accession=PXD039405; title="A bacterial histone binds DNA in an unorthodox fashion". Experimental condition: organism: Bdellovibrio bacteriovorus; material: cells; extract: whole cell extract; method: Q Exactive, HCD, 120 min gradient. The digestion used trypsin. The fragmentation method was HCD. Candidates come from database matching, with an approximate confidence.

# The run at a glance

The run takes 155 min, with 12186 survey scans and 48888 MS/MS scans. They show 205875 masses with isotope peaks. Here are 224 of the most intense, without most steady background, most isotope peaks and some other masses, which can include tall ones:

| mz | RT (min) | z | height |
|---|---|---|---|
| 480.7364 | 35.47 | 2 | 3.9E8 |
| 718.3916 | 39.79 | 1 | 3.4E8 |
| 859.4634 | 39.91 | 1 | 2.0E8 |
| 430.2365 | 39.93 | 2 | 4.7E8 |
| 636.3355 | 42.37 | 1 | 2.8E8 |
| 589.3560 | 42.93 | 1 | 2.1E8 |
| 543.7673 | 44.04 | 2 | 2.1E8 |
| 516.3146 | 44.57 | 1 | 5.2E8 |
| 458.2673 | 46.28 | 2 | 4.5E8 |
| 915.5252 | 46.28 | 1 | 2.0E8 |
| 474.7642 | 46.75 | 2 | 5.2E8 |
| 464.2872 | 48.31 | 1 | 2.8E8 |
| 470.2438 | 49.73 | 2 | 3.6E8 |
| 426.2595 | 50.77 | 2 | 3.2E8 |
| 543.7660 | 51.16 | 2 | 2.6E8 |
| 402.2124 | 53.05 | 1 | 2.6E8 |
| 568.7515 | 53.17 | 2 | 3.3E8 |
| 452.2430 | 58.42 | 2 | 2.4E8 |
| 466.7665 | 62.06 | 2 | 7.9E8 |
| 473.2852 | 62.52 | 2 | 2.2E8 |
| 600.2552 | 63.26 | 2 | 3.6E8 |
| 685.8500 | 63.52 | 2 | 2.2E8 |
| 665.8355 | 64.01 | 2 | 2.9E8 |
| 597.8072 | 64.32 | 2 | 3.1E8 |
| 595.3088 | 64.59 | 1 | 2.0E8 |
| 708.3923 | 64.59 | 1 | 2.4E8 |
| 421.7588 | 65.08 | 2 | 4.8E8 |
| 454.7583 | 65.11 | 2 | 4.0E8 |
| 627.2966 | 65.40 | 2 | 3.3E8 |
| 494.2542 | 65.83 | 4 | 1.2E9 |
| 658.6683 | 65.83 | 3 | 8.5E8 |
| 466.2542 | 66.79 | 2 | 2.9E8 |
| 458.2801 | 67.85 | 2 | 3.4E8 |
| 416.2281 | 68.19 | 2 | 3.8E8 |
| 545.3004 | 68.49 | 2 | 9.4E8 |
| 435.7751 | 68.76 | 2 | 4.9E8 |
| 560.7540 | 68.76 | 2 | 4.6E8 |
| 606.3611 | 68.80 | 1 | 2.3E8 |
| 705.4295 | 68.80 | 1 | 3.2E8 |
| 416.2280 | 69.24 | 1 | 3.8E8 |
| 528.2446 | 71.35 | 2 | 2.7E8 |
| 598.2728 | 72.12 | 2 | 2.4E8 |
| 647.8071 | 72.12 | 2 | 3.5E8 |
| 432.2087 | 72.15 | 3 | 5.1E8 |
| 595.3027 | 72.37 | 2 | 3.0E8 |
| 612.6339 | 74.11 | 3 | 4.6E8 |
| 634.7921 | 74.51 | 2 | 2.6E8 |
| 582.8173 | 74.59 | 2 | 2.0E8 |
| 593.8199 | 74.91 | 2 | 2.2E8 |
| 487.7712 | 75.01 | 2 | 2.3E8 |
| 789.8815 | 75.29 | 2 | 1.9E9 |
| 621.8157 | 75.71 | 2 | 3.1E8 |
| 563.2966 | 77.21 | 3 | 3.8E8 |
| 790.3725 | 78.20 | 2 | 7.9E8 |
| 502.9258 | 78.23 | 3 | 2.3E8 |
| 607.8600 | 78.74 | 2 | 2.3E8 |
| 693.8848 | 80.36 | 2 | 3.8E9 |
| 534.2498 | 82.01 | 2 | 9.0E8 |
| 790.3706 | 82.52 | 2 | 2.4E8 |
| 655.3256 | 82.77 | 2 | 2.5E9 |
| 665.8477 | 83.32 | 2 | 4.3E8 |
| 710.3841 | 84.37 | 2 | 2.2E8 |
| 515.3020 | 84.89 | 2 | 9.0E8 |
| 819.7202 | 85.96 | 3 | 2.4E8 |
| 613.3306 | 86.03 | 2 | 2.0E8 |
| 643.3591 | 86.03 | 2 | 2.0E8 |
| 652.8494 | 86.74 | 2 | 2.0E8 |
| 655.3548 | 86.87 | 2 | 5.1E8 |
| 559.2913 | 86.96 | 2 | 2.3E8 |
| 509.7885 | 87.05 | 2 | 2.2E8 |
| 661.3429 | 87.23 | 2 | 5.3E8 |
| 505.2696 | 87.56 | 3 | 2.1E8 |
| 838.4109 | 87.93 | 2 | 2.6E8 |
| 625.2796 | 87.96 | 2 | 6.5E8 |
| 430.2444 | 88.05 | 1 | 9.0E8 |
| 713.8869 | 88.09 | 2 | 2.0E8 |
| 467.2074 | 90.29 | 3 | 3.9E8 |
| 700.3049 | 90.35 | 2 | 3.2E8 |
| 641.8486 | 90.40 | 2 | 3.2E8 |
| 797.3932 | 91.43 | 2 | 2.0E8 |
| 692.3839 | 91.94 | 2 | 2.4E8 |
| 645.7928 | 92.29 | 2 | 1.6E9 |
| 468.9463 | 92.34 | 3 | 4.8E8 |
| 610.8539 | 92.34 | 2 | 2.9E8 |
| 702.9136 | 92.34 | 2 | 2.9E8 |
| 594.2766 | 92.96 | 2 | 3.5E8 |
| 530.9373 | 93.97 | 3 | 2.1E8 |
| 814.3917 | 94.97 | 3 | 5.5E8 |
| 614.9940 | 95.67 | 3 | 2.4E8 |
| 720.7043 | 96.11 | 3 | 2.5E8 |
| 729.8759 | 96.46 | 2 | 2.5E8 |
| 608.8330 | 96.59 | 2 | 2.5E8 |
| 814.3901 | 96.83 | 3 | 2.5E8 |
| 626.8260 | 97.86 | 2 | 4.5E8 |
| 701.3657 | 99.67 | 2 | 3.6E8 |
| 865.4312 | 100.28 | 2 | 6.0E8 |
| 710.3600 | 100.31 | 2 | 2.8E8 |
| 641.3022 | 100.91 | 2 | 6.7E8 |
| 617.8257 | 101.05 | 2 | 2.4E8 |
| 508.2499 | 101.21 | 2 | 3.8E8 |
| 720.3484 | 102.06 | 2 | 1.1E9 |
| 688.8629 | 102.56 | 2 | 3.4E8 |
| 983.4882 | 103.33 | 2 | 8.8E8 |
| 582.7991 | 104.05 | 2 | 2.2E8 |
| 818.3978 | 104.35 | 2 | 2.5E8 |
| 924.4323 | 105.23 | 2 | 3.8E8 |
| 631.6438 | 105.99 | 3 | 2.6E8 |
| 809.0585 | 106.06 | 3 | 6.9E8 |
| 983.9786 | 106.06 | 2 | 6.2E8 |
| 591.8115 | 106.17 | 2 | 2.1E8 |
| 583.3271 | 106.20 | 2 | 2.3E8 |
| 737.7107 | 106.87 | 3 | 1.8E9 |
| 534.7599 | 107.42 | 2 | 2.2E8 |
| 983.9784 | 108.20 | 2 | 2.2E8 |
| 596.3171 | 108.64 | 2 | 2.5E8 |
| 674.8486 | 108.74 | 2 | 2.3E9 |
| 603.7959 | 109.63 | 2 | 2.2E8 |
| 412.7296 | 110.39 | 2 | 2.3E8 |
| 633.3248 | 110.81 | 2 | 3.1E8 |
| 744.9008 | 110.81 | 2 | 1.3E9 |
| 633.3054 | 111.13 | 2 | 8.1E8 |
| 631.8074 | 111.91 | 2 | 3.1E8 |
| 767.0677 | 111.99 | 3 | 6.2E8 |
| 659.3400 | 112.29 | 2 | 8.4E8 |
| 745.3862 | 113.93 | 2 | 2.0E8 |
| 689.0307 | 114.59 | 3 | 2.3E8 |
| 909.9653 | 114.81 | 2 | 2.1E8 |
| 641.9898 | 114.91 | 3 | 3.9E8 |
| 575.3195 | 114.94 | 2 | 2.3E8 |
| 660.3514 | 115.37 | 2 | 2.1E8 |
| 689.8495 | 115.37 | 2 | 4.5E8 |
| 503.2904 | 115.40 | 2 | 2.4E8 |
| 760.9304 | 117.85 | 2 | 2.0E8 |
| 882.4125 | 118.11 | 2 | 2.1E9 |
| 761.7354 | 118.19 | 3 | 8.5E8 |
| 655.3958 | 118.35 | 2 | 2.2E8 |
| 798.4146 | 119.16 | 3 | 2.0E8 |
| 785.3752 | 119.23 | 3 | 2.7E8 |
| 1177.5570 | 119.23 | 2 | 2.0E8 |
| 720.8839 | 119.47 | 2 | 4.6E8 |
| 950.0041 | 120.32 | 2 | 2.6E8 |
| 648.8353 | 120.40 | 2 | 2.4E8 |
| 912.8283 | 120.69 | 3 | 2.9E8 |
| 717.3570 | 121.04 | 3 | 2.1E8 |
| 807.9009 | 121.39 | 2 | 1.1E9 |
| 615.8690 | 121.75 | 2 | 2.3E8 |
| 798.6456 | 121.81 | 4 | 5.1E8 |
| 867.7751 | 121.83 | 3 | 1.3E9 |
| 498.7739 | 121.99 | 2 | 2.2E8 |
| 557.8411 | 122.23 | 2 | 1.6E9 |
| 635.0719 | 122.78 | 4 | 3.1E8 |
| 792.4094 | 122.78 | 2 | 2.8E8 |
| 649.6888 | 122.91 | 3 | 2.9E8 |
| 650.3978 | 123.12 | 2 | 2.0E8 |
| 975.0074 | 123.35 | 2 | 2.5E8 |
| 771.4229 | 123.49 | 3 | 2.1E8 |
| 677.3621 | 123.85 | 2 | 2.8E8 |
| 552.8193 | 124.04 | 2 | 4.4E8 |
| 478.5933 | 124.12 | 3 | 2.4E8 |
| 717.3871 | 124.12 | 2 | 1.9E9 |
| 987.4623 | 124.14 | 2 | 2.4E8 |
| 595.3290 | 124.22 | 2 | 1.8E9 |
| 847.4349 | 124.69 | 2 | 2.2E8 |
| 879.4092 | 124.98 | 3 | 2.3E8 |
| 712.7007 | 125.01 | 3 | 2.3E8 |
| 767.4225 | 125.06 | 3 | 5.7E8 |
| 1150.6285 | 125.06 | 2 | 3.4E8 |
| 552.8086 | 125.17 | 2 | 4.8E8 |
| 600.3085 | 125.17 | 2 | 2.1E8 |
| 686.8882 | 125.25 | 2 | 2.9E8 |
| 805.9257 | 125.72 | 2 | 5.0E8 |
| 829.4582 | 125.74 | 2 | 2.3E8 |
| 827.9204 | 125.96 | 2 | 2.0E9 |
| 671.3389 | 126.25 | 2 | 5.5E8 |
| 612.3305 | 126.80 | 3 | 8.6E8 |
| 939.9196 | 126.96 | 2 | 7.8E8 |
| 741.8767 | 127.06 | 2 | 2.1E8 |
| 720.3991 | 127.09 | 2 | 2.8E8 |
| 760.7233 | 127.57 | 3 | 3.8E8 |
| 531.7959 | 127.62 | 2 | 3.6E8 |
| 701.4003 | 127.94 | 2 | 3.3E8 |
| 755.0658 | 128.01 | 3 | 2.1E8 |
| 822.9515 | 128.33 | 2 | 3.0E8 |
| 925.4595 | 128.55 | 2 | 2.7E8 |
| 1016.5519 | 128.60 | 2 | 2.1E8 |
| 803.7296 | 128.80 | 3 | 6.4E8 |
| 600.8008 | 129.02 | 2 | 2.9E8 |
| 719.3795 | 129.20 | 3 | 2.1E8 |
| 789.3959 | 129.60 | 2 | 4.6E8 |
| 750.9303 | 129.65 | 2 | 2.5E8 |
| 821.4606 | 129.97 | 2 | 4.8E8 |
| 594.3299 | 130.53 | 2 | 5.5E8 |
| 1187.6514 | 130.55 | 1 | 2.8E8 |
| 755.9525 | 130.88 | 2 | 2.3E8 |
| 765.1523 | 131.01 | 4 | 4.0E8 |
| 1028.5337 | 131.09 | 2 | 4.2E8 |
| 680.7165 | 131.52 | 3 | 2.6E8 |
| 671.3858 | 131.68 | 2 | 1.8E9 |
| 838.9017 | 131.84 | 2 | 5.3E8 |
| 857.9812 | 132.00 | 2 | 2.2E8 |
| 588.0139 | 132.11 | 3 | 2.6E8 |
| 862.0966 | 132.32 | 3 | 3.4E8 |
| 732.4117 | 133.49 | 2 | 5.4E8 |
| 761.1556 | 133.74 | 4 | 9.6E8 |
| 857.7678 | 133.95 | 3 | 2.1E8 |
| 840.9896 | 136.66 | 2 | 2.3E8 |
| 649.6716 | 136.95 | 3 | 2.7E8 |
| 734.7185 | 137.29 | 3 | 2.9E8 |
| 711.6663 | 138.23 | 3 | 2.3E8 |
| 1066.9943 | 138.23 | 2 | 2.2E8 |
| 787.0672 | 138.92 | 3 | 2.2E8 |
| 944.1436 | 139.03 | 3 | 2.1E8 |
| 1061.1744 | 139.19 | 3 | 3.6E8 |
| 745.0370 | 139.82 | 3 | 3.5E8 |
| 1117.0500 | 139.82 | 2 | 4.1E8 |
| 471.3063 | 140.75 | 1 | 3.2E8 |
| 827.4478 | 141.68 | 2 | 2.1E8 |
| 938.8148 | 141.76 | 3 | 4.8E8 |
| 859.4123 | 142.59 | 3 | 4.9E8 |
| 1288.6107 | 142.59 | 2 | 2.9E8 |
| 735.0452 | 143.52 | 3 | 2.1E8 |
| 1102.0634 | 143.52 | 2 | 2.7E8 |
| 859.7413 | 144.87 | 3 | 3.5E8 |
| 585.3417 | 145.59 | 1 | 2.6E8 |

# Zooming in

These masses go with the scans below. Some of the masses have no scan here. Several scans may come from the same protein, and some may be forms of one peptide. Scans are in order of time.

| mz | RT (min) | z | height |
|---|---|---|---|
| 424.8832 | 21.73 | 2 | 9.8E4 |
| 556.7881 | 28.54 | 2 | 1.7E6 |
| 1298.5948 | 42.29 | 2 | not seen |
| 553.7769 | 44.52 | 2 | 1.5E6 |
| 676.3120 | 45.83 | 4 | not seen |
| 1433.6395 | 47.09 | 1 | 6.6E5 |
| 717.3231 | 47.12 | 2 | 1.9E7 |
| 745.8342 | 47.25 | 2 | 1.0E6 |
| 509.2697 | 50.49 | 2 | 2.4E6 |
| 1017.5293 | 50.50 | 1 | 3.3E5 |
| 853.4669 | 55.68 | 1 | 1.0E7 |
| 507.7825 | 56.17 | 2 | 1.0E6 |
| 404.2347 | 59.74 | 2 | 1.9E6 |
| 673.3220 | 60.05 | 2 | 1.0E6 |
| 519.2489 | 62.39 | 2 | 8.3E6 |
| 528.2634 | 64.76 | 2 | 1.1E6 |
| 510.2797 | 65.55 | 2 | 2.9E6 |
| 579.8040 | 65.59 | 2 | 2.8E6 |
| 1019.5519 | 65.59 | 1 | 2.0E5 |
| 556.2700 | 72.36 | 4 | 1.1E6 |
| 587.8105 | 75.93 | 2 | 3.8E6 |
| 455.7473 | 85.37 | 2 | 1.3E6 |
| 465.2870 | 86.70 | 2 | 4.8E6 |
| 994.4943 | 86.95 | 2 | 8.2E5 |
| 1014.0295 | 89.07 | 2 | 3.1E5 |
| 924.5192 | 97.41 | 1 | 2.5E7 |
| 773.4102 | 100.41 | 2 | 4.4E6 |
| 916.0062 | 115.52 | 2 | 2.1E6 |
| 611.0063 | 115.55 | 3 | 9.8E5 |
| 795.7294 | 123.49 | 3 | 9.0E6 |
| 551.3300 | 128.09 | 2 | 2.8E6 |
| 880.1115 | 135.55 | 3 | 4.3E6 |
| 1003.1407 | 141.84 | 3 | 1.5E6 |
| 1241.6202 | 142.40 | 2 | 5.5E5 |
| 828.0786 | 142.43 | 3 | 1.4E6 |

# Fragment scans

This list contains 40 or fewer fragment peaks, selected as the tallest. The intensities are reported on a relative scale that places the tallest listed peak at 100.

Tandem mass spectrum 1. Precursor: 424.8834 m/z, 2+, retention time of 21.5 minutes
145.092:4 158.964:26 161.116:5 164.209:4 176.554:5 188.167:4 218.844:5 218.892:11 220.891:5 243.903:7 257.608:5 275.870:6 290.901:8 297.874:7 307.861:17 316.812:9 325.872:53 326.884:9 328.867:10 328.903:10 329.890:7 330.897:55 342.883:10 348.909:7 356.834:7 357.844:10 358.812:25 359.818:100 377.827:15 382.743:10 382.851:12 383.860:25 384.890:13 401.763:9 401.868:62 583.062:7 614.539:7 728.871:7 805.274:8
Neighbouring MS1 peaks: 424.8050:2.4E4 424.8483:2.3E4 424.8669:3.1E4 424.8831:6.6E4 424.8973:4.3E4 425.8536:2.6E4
Identified fragments: no assignments
Candidate peptides: no peptide assigned

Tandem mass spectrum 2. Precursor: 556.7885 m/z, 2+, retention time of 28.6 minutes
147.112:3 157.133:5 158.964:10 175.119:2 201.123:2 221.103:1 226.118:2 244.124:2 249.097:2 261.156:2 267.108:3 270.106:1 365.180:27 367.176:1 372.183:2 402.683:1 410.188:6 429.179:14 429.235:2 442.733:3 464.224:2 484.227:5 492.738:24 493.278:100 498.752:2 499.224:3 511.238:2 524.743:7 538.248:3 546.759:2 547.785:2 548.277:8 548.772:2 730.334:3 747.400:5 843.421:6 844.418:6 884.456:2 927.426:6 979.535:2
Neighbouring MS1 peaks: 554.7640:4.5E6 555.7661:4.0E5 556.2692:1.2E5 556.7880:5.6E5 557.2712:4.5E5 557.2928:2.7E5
Identified fragments: no assignments
Candidate peptides: none found

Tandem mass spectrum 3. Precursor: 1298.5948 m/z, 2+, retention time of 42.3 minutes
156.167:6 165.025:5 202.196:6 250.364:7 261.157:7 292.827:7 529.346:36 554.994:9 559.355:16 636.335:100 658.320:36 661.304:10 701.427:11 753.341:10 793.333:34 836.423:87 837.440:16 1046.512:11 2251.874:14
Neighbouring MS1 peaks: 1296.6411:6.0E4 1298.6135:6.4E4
Identified fragments: no assignments
Candidate peptides: none found

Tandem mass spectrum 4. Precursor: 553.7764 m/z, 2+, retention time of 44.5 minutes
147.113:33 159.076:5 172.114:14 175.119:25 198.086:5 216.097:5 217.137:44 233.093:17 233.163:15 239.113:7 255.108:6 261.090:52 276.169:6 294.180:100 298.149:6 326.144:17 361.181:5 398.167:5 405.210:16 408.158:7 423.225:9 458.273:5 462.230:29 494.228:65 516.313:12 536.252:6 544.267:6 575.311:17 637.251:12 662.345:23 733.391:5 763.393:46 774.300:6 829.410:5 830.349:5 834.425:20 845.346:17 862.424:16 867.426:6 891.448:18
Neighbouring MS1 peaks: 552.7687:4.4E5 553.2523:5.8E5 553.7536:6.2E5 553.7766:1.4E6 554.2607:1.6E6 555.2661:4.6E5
Identified fragments: 175.119: y1+; 361.181: y3+; 462.230: y4+; 575.311: y5+; 662.345: y6+; 763.393: y7+; 834.425: y8+; 891.448: y9+; 216.097: b3+; 198.086: b3-H2O+; 255.108: b4-H2O+; 326.144: b5-H2O+
Candidate peptides: {"GGTGATSLTADR": "50%", "GGTGATSITADR": "50%"}
These differ only by I and L, which have the same mass.

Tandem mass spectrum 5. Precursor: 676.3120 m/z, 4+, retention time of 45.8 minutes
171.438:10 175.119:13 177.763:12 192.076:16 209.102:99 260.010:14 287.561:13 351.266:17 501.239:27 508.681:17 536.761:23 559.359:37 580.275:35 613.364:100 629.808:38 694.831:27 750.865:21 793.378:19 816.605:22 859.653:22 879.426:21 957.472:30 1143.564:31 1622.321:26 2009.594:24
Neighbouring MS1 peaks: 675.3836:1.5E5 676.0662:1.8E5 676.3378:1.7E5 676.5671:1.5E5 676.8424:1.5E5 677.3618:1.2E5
Identified fragments: 175.119: y1+; 501.239: y9++; 536.761: y10++; 580.275: y11++; 629.808: y12++; 750.865: y14++; 209.102: b2+
Candidate peptides: {"AHDGTSTGTTN(+0.98)SAIEVSAGQNHTTSTR": "85%", "another sequence or form": "15%"}

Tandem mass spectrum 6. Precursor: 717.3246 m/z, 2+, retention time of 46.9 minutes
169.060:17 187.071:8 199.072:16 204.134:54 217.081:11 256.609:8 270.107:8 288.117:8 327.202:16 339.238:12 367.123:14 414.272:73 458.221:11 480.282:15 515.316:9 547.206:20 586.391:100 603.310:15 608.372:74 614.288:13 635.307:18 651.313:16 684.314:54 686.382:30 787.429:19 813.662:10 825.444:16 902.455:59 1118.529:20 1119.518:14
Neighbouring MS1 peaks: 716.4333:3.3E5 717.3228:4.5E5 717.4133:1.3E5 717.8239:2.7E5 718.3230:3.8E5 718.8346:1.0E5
Identified fragments: 204.134: y2+; 414.272: y4+; 515.316: y5+; 686.382: y7+; 787.429: y8+; 902.455: y9+; 1118.529: y11+; 187.071: b2+; 169.060: b2-H2O+; 288.117: a3+; 339.238: int(PIK)
Candidate peptides: {"EGESEDTGNTPIKG": "99%"}

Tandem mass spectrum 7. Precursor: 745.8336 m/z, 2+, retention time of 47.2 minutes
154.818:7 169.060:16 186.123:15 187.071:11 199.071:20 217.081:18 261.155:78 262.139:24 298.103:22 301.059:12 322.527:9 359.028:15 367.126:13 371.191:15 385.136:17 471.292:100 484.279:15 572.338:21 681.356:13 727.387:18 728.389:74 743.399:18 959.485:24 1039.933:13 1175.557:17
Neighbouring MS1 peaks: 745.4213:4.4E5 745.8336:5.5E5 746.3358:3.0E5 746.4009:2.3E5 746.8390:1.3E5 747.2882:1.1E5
Against scan 6, this peptide measures about 57.02 Da heavier. Shared peaks include scan 6's b2+. Shifted by that mass: that scan's y2+ to 261.155, y4+ to 471.292, y5+ to 572.338, y7+ to 743.399, y9+ to 959.485.
Identified fragments: 261.155: y2+; 471.292: y4+; 572.338: y5+; 743.399: y7+; 959.485: y9+; 1175.557: y11+; 187.071: b2+; 169.060: b2-H2O+; 298.103: b3-H2O+; 385.136: b4-H2O+; 199.071: int(ES-H2O); 217.081: int(ES)
Candidate peptides: {"EGESEDTGNTPIK(+57.02)G": "70%", "another sequence or form": "30%"}

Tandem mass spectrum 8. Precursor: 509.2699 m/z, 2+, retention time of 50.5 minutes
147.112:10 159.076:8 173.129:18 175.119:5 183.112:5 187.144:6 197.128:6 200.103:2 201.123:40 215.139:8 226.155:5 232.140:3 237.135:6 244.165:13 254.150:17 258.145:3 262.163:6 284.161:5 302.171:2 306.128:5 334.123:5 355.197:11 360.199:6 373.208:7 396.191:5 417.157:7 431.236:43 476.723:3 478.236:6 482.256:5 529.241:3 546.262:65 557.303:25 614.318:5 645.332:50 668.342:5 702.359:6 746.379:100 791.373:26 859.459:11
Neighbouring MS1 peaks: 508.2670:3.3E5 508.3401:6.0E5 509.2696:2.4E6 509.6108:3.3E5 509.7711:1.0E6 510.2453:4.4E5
Identified fragments: 175.119: y1+; 232.140: y2+; 360.199: y3+; 431.236: y4+; 546.262: y5+; 645.332: y6+; 746.379: y7+; 859.459: y8+; 159.076: b2+; 373.208: b4+; 529.241: y5-NH3+; 254.150: b3-H2O+; 355.197: b4-H2O+; 244.165: a3+; 173.129: int(SI-CO); 183.112: int(SI-H2O); 187.144: int(IT-CO); 197.128: int(IT-H2O); 200.103: int(AQ); 201.123: int(SI); 215.139: int(IT); 284.161: int(SIT-H2O); 302.171: int(SIT)
Candidate peptides: {"ASITVDAQGR": "99%"}

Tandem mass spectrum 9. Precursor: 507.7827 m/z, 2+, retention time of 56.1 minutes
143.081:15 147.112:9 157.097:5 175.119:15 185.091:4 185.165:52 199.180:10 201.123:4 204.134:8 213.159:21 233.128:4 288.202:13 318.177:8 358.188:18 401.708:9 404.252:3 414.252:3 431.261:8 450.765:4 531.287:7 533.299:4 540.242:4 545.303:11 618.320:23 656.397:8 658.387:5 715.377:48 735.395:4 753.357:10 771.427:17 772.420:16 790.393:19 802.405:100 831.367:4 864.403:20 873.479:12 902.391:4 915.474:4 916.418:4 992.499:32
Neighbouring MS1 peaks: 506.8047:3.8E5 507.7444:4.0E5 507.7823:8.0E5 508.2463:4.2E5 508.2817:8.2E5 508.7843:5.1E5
Identified fragments: 175.119: y1+; 288.202: y2+; 531.287: y4+; 618.320: y5+; 715.377: y6+; 358.188: y6++; 802.405: y7+; 401.708: y7++; 213.159: b2+; 185.165: a2+; 157.097: int(SP-CO); 185.091: int(SP); 201.123: int(IS)
Candidate peptides: {"VISPSNEIR": "99%"}
Further peaks fit a co-eluting peptide: AAASGLNLGGGK/2 at m/z 508.28, with 143.081: b2+; 147.112: y1+; 204.134: y2+; 318.177: y4+; 431.261: y5+; 545.303: y6+; 658.387: y7+; 873.479: y10+

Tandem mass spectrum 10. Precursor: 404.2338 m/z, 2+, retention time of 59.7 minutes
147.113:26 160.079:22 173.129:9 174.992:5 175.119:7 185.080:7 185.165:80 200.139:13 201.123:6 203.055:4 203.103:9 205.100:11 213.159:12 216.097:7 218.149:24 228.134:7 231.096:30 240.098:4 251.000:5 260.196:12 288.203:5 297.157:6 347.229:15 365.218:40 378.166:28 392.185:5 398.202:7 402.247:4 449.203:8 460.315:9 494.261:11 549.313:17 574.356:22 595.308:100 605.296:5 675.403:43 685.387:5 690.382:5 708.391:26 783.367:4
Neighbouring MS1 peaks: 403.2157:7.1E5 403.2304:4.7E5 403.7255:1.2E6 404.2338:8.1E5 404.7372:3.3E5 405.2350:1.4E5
Identified fragments: 147.113: y1+; 218.149: y2+; 365.218: y3+; 494.261: y4+; 595.308: y5+; 708.391: y6+; 213.159: b2+; 200.139: y2-H2O+; 201.123: y2-NH3+; 690.382: y6-H2O+; 185.165: a2+; 203.103: int(TE-CO); 231.096: int(TE); 378.166: int(TEF); 449.203: int(TEFA)
Candidate peptides: {"VITEFAK": "99%"}

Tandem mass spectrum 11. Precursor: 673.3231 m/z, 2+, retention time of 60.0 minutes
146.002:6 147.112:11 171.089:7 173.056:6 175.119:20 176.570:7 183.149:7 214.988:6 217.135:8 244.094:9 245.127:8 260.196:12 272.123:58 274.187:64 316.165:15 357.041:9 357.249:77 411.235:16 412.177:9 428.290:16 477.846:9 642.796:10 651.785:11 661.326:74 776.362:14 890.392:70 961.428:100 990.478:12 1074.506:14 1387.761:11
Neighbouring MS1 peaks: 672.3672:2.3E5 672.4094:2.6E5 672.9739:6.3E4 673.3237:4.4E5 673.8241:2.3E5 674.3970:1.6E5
Identified fragments: 175.119: y1+; 274.187: y2+; 661.326: y6+; 776.362: y7+; 890.392: y8+; 961.428: y9+; 1074.506: y10+; 173.056: b2+; 272.123: b3+
Candidate peptides: {"GDVLANDGTNDVR": "99%"}

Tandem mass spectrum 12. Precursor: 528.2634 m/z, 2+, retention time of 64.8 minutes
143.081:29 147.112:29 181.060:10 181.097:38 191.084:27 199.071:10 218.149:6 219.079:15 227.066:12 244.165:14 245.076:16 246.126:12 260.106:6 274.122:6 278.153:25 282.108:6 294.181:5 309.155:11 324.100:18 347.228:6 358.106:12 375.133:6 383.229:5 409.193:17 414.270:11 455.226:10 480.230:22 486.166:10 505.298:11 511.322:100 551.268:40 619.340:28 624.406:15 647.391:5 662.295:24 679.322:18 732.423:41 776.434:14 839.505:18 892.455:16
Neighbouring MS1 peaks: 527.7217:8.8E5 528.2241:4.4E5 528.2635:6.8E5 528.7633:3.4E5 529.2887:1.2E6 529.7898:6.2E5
Identified fragments: 147.112: y1+; 347.228: y3+; 505.298: y5+; 619.340: y6+; 732.423: y7+; 892.455: y8+; 324.100: b2+; 409.193: a3+
Candidate peptides: {"YC(+57.02)INSASLK": "99%"}

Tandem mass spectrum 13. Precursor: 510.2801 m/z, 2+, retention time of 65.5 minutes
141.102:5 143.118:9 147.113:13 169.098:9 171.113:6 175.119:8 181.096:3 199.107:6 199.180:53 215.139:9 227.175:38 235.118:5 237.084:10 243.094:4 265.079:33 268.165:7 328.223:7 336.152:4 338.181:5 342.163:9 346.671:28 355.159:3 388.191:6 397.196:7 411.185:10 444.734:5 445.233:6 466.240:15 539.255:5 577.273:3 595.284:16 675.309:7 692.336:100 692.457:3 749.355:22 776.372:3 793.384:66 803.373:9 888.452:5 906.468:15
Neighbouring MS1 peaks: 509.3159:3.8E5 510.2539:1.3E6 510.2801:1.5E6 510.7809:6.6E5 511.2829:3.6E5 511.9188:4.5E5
Identified fragments: 175.119: y1+; 338.181: y2+; 466.240: y3+; 595.284: y4+; 692.336: y5+; 346.671: y5++; 793.384: y6+; 397.196: y6++; 906.468: y7+; 227.175: b2+; 328.223: b3+; 577.273: y4-H2O+; 675.309: y5-NH3+; 388.191: y6-H2O++; 888.452: y7-H2O+; 444.734: y7-H2O++; 199.180: a2+; 171.113: int(TP-CO); 181.096: int(TP-H2O); 199.107: int(TP); 215.139: int(LT); 355.159: int(PEQ)
Candidate peptides: {"ILTPEQYR": "90%", "LLTPEQYR": "10%"}
These differ only by I and L, which have the same mass.

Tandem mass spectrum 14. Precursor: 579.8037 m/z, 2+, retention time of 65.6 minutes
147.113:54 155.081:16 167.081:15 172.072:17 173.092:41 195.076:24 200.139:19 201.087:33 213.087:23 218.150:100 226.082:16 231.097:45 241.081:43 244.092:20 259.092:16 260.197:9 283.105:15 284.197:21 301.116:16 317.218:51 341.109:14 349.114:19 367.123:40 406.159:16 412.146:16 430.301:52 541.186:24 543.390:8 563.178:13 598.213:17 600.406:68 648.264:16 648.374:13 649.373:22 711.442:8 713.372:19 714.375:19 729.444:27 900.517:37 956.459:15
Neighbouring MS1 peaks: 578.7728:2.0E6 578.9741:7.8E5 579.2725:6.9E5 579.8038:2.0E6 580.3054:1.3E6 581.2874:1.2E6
Identified fragments: 147.113: y1+; 218.150: y2+; 317.218: y3+; 430.301: y4+; 543.390: y5+; 600.406: y6+; 729.444: y7+; 900.517: y9+; 259.092: b2+; 200.139: y2-H2O+; 711.442: y7-H2O+; 241.081: b2-H2O+; 412.146: b4-H2O+; 541.186: b5-H2O+; 598.213: b6-H2O+; 231.097: a2+; 172.072: int(GN); 226.082: int(NE-H2O); 244.092: int(NE); 283.105: int(EGN-H2O); 284.197: int(GIL); 301.116: int(EGN)
Candidate peptides: {"EEGNEGILVAK": "99%"}

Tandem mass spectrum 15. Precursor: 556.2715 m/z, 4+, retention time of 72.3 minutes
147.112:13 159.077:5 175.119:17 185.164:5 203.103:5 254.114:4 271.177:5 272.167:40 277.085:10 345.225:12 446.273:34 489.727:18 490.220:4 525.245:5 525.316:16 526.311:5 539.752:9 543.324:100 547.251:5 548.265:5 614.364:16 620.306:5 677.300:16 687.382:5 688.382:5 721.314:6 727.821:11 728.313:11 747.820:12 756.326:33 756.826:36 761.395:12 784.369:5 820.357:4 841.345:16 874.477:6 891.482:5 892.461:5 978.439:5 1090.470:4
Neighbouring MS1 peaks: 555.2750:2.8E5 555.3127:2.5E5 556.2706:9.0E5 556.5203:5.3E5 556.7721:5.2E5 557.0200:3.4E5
Identified fragments: 175.119: y1+; 345.225: y3+; 446.273: y4+; 543.324: y5+; 272.167: y5++; 614.364: y6+; 159.077: b2+; 784.369: b8+; 978.439: b10+; 489.727: b10++; 727.821: b14++; 756.326: b15++; 271.177: y2-NH3+; 525.316: y5-H2O+; 747.820: b15-NH3++; 756.826: b15++ 13C
Candidate peptides: {"ASSSNSHLGHVFDDGPAPTGLR": "90%"}

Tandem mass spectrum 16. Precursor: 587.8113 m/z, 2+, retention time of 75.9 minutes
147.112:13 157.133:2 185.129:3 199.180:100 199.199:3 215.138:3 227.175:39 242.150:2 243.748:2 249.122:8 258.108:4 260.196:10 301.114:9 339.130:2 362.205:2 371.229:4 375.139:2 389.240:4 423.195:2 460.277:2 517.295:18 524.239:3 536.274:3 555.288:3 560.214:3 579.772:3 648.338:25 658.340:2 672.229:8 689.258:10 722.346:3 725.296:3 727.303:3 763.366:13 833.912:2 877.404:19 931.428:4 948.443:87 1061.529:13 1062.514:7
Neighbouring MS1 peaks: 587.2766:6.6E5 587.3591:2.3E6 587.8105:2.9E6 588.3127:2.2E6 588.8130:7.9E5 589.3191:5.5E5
Identified fragments: 147.112: y1+; 260.196: y2+; 389.240: y3+; 460.277: y4+; 517.295: y5+; 648.338: y6+; 763.366: y7+; 877.404: y8+; 948.443: y9+; 1061.529: y10+; 227.175: b2+; 371.229: y3-H2O+; 931.428: y9-NH3+; 199.180: a2+; 157.133: int(IA-CO); 185.129: int(IA); 258.108: int(GAE); 301.114: int(AND)
Candidate peptides: {"IIANDMGAEIK": "99%"}

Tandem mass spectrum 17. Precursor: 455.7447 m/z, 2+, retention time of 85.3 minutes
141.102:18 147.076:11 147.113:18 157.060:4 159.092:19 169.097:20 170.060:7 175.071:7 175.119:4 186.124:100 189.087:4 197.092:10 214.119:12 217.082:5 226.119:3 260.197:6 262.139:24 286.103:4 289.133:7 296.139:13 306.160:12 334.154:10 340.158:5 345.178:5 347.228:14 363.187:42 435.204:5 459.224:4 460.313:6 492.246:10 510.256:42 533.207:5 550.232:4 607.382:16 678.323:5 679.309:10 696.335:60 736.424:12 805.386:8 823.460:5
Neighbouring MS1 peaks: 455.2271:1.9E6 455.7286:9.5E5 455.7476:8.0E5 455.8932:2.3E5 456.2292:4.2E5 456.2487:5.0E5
Identified fragments: 147.113: y1+; 260.197: y2+; 347.228: y3+; 460.313: y4+; 607.382: y5+; 736.424: y6+; 823.460: y7+; 175.071: b2+; 157.060: b2-H2O+; 286.103: b3-H2O+; 147.076: a2+
Candidate peptides: {"SSEFLSLK": "90%"}

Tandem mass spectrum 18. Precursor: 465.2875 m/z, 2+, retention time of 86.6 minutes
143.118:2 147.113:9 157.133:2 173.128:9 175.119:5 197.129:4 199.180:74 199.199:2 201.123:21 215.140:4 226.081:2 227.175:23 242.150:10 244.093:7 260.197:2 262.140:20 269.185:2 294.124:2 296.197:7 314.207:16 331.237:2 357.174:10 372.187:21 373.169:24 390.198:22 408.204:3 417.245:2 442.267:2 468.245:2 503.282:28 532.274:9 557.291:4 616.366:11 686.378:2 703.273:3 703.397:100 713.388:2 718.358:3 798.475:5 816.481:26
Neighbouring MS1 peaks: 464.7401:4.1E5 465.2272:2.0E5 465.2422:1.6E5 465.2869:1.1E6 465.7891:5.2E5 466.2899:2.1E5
Identified fragments: 147.113: y1+; 262.140: y2+; 390.198: y3+; 503.282: y4+; 616.366: y5+; 703.397: y6+; 816.481: y7+; 227.175: b2+; 314.207: b3+; 372.187: y3-H2O+; 373.169: y3-NH3+; 686.378: y6-NH3+; 798.475: y7-H2O+; 296.197: b3-H2O+; 199.180: a2+; 173.128: int(LS-CO); 201.123: int(LS); 242.150: int(IQ); 244.093: int(QD); 357.174: int(IQD); 442.267: int(SLIQ)
Candidate peptides: {"ILSLIQDK": "99%"}

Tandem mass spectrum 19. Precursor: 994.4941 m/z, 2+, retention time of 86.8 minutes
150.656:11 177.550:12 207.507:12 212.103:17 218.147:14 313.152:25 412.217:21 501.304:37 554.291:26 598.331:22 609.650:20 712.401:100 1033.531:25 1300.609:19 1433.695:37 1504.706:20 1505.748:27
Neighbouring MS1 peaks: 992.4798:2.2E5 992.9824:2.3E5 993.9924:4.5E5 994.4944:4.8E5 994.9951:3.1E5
Identified fragments: 218.147: y2+; 501.304: y5+; 712.401: y7+; 1033.531: y10+; 1433.695: y14+; 1504.706: y15+; 412.217: b5+; 554.291: b7+; 212.103: int(PN); 313.152: int(PSGA)
Candidate peptides: {"VPSGAAAGDLDGTYPNPSVAK selected as M+1": "90%"}

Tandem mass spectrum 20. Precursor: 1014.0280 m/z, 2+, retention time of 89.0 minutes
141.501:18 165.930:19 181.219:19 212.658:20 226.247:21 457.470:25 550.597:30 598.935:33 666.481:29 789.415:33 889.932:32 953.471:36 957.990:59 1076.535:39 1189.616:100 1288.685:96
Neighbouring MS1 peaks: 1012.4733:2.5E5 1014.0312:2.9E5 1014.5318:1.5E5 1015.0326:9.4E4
Identified fragments: 789.415: y8+; 1076.535: y11+; 1189.616: y12+; 1288.685: y13+
Candidate peptides: {"LPAGTNGQVLTADSAQASGLR": "60%", "another sequence or form": "40%"}

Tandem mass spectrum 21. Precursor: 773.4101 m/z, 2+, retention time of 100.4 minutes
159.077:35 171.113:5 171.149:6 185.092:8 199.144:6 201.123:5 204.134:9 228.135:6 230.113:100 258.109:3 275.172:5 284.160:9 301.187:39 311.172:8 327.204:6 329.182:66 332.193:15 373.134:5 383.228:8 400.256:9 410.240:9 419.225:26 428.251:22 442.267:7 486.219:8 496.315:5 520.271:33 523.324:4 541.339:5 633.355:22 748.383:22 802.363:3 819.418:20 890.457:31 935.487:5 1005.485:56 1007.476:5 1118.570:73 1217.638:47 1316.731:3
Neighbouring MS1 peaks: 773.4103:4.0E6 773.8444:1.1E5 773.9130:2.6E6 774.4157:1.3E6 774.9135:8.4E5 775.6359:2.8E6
Identified fragments: 204.134: y2+; 275.172: y3+; 332.193: y4+; 419.225: y5+; 520.271: y6+; 633.355: y7+; 748.383: y8+; 819.418: y9+; 890.457: y10+; 1005.485: y11+; 1118.570: y12+; 1217.638: y13+; 159.077: b2+; 230.113: b3+; 329.182: b4+; 428.251: b5+; 541.339: b6+; 311.172: b4-H2O+; 410.240: b5-H2O+; 523.324: b6-H2O+; 301.187: a4+; 400.256: a5+; 171.113: int(AV); 171.149: int(VV-CO); 199.144: int(VV); 228.135: int(GAV); 258.109: int(DAA); 327.204: int(GAVV); 373.134: int(DAAD)
Candidate peptides: {"TGAVVLDAADITSGAGK": "99%"}

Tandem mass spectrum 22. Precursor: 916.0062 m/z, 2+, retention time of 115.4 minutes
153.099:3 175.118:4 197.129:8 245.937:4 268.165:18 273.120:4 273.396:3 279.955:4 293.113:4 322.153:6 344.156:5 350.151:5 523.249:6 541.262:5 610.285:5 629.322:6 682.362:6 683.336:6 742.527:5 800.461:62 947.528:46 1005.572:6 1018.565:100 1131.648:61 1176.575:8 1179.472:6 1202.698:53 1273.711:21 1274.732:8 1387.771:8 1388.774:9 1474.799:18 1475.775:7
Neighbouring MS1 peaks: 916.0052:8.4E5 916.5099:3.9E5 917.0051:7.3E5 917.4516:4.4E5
Identified fragments: 175.118: y1+; 800.461: y8+; 947.528: y9+; 1018.565: y10+; 1131.648: y11+; 1202.698: y12+; 1273.711: y13+; 1387.771: y14+; 1474.799: y15+; 629.322: b7+; 197.129: b2-H2O+; 268.165: b3-H2O+; 541.262: b6-NH3+; 683.336: b8-NH3+; 273.120: int(ASN); 344.156: int(AASN); 1388.774: y14+ 13C
Candidate peptides: {"LTAASNAAIAFPVTTVAGR": "99%"}

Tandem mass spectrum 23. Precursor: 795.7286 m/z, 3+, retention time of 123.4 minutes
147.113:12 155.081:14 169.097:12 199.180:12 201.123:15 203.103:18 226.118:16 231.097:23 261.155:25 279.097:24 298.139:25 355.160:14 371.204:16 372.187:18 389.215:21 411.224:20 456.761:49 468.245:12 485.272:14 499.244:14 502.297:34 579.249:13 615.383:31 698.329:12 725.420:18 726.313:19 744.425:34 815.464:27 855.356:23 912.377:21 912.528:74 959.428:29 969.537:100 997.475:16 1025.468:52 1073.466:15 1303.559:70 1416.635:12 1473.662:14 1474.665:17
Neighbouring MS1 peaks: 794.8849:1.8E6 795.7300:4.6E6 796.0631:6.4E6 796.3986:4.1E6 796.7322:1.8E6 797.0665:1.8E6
Identified fragments: 147.113: y1+; 261.155: y2+; 389.215: y3+; 502.297: y4+; 615.383: y5+; 744.425: y6+; 815.464: y7+; 456.761: y8++; 969.537: y9+; 485.272: y9++; 231.097: b2+; 579.249: b5+; 726.313: b6+; 855.356: b7+; 912.377: b8+; 1025.468: b9+; 1303.559: b11+; 1416.635: b12+; 1473.662: b13+; 371.204: y3-H2O+; 372.187: y3-NH3+; 203.103: a2+; 698.329: a6+; 997.475: a9+; 155.081: int(GP); 169.097: int(PA); 226.118: int(GPA); 279.097: int(YD); 298.139: int(PAE); 355.160: int(GPAE); 411.224: int(PAEL); 1474.665: b13+ 13C
Candidate peptides: {"TENPHFEGIYDIGPAELLQNK": "99%"}

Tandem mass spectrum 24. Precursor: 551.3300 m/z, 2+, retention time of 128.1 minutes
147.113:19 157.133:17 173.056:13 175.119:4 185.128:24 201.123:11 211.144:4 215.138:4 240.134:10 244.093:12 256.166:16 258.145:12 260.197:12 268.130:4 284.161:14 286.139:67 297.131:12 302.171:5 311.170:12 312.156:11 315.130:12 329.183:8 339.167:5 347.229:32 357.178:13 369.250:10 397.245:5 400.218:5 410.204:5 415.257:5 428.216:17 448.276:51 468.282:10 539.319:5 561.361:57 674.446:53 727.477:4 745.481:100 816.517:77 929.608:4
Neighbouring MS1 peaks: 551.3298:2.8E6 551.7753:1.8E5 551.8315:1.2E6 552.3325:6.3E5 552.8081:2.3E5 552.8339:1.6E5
Identified fragments: 147.113: y1+; 260.197: y2+; 347.229: y3+; 448.276: y4+; 561.361: y5+; 674.446: y6+; 745.481: y7+; 816.517: y8+; 929.608: y9+; 173.056: b2+; 286.139: b3+; 357.178: b4+; 428.216: b5+; 727.477: y7-H2O+; 268.130: b3-H2O+; 339.167: b4-H2O+; 410.204: b5-H2O+; 258.145: a3+; 329.183: a4+; 400.218: a5+; 157.133: int(LA-CO); 185.128: int(LA); 201.123: int(SL); 215.138: int(LT); 256.166: int(LAA); 284.161: int(LTS-H2O); 302.171: int(LTS); 369.250: int(LAAI); 415.257: int(ILTS)
Candidate peptides: {"GDLAAILTSLK": "99%"}

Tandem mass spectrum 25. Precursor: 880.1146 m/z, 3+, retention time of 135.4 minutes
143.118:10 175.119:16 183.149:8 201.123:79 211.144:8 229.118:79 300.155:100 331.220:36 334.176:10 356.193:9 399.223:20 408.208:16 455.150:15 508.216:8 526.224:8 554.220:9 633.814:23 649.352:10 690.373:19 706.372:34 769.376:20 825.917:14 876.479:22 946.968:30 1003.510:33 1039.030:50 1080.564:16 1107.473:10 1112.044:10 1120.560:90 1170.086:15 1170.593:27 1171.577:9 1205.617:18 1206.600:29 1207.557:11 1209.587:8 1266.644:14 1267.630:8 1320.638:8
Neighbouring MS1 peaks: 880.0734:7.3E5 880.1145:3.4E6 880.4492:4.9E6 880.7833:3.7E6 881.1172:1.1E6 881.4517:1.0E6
Identified fragments: 175.119: y1+; 331.220: y2+; 690.373: y5+; 633.814: y10++; 769.376: y13++; 825.917: y14++; 946.968: y16++; 1003.510: y17++; 1039.030: y18++; 1120.560: y19++; 1170.086: y20++; 1205.617: y21++; 229.118: b2+; 300.155: b3+; 399.223: b4+; 1112.044: y19-NH3++; 201.123: a2+; 334.176: int(AVY); 356.193: int(LNQ); 1170.593: y20++ 13C
Candidate peptides: {"DIAVYALNQLGVDQYGLDLMDRR": "98%"}

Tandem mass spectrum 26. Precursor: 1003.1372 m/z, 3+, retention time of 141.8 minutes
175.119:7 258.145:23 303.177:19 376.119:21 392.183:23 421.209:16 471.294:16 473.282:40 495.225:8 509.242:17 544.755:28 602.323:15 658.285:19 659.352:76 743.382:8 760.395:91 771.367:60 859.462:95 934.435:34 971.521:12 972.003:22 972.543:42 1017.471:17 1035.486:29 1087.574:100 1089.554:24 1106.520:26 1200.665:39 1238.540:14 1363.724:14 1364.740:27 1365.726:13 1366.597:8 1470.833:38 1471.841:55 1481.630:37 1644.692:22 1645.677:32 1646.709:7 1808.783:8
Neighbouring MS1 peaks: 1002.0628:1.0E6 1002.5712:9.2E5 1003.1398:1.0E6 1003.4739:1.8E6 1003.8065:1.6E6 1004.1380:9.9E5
Identified fragments: 175.119: y1+; 303.177: y3+; 473.282: y5+; 602.323: y6+; 659.352: y7+; 760.395: y8+; 859.462: y9+; 972.543: y10+; 1087.574: y11+; 1200.665: y12+; 1363.724: y13+; 495.225: b4+; 658.285: b5+; 771.367: b6+; 934.435: b7+; 1035.486: b8+; 1106.520: b9+; 1366.597: b11+; 1481.630: b12+; 1644.692: b13+; 1017.471: b8-H2O+; 509.242: b8-H2O++; 544.755: b9-H2O++; 258.145: int(VTG); 376.119: int(MED); 392.183: int(YID)
Candidate peptides: {"HVEEYLYTAMEDYYIDIVTGEGLGAR": "99%"}

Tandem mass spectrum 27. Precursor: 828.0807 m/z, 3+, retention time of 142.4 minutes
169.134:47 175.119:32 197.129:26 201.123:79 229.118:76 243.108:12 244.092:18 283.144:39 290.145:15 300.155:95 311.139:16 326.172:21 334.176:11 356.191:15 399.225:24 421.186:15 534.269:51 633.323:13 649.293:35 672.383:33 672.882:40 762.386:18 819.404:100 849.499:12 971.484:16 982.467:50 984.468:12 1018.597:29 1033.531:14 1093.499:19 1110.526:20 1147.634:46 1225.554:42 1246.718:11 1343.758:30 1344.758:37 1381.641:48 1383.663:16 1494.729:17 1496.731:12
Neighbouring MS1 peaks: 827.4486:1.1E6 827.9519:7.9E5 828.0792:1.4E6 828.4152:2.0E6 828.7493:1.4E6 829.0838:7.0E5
Against scan 25, the neutral mass is about 156.10 Da lighter. Recurring here: scan 25's b2+, b3+, b4+ and y1+. Shifted by that mass: that scan's y5+ to 534.269 (y4+ here).
Identified fragments: 175.119: y1+; 290.145: y2+; 421.186: y3+; 534.269: y4+; 649.293: y5+; 762.386: y6+; 819.404: y7+; 982.467: y8+; 1110.526: y9+; 1225.554: y10+; 1381.641: y12+; 1494.729: y13+; 229.118: b2+; 300.155: b3+; 399.225: b4+; 633.323: b6+; 1093.499: y9-NH3+; 971.484: b9-NH3+; 201.123: a2+; 243.108: int(NQ); 244.092: int(DQ); 334.176: int(AVY); 356.191: int(LNQ)
Candidate peptides: {"DIAVYALNQLGVDQYGLDLMDR": "99%"}

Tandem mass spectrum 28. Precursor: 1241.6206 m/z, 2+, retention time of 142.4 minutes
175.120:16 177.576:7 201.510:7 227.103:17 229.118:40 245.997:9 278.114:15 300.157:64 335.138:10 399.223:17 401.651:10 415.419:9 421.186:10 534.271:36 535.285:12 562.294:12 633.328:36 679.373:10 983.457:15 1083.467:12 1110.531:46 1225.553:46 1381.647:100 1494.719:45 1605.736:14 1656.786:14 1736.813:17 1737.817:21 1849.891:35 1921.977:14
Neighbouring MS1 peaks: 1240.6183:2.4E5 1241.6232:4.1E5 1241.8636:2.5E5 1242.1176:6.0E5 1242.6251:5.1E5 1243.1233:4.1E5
The same neutral mass as scan 27, at another charge and at about the same time. The peaks in common include scan 27's b6+, y1+, y3+, y4+, y9+, y10+, y12+ and y13+.
Identified fragments: 175.120: y1+; 421.186: y3+; 534.271: y4+; 1110.531: y9+; 1225.553: y10+; 1381.647: y12+; 1494.719: y13+; 1736.813: y15+; 1849.891: y16+; 229.118: b2+; 300.157: b3+; 399.223: b4+; 562.294: b5+; 633.328: b6+; 1605.736: y14-NH3+; 1737.817: y15+ 13C
Candidate peptides: {"DIAVYALNQLGVDQYGLDLMDR": "99%"}

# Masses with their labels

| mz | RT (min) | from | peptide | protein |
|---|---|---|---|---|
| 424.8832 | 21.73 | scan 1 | no label | - |
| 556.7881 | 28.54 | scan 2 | no label | - |
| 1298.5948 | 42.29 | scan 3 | no label | - |
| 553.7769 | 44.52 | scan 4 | GGTGATSLTADR (I or L uncertain) | yapH |
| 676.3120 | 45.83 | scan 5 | AHDGTSTGTTN(+0.98)SAIEVSAGQNHTTSTR | yapH |
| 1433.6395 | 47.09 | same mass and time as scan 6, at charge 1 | EGESEDTGNTPIKG | Uncharacterized protein (Q6MJ68) |
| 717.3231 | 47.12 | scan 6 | EGESEDTGNTPIKG | Uncharacterized protein (Q6MJ68) |
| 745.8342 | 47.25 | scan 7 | EGESEDTGNTPIK(+57.02)G (uncertain) | Uncharacterized protein (Q6MJ68), if the peptide is right |
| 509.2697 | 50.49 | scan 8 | ASITVDAQGR | yapH |
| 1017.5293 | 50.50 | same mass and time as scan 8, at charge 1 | ASITVDAQGR | yapH |
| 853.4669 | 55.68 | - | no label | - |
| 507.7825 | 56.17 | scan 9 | VISPSNEIR | yapH |
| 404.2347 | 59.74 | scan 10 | VITEFAK | ruvB |
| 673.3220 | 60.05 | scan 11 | GDVLANDGTNDVR | yapH |
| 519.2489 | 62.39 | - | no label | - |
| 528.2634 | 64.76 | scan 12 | YC(+57.02)INSASLK | msrB |
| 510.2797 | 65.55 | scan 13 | ILTPEQYR | msrB |
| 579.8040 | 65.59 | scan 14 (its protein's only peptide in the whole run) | EEGNEGILVAK | Class III signal peptide-containing protein (A0A1Z3N6L6) (rests on one peptide) |
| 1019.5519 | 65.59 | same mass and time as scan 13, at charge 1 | ILTPEQYR | msrB |
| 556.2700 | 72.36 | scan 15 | ASSSNSHLGHVFDDGPAPTGLR | msrB |
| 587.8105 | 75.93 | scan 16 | IIANDMGAEIK | ruvB |
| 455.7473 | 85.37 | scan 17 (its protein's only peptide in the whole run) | SSEFLSLK | rnpA (rests on one peptide) |
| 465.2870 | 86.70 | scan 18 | ILSLIQDK | ruvB |
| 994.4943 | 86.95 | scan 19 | VPSGAAAGDLDGTYPNPSVAK selected as M+1 | yapH |
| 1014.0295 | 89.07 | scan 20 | LPAGTNGQVLTADSAQASGLR (uncertain) | yapH, if the peptide is right |
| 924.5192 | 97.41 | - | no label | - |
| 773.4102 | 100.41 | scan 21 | TGAVVLDAADITSGAGK | yapH |
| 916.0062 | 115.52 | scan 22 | LTAASNAAIAFPVTTVAGR | yapH |
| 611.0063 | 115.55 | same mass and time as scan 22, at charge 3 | LTAASNAAIAFPVTTVAGR | yapH |
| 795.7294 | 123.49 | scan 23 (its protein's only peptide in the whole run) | TENPHFEGIYDIGPAELLQNK | Rhodanese-related sulfurtransferases (Q6MHJ2) (rests on one peptide) |
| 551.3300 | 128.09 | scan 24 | GDLAAILTSLK | ruvB |
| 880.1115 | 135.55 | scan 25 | DIAVYALNQLGVDQYGLDLMDRR | ruvB |
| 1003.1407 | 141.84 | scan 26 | HVEEYLYTAMEDYYIDIVTGEGLGAR | ruvB |
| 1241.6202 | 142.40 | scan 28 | DIAVYALNQLGVDQYGLDLMDR | ruvB |
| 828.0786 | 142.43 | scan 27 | DIAVYALNQLGVDQYGLDLMDR | ruvB |

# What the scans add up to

- Scans 4, 5, 8, 9, 11, 19, 21 and 22: 8 peptides of Putative YapH protein (yapH, Q6MNV0). These scans cover residues 137-145, 247-267, 451-486, 687-696, 742-754, 846-857 and 1001-1027 of its 1492 residues. Scan 20 may belong here too.
- Scans 10, 16, 18, 24, 25, 26, 27 and 28: 7 peptides of Holliday junction branch migration complex subunit RuvB (ruvB, P61529). These scans cover residues 71-81, 92-102, 118-143, 242-272 and 316-322 of its 329 residues.
- Scans 12, 13 and 15: 3 peptides of Peptide methionine sulfoxide reductase MsrB (msrB, Q6MPT4). These scans cover residues 20-27 and 102-132 of its 138 residues.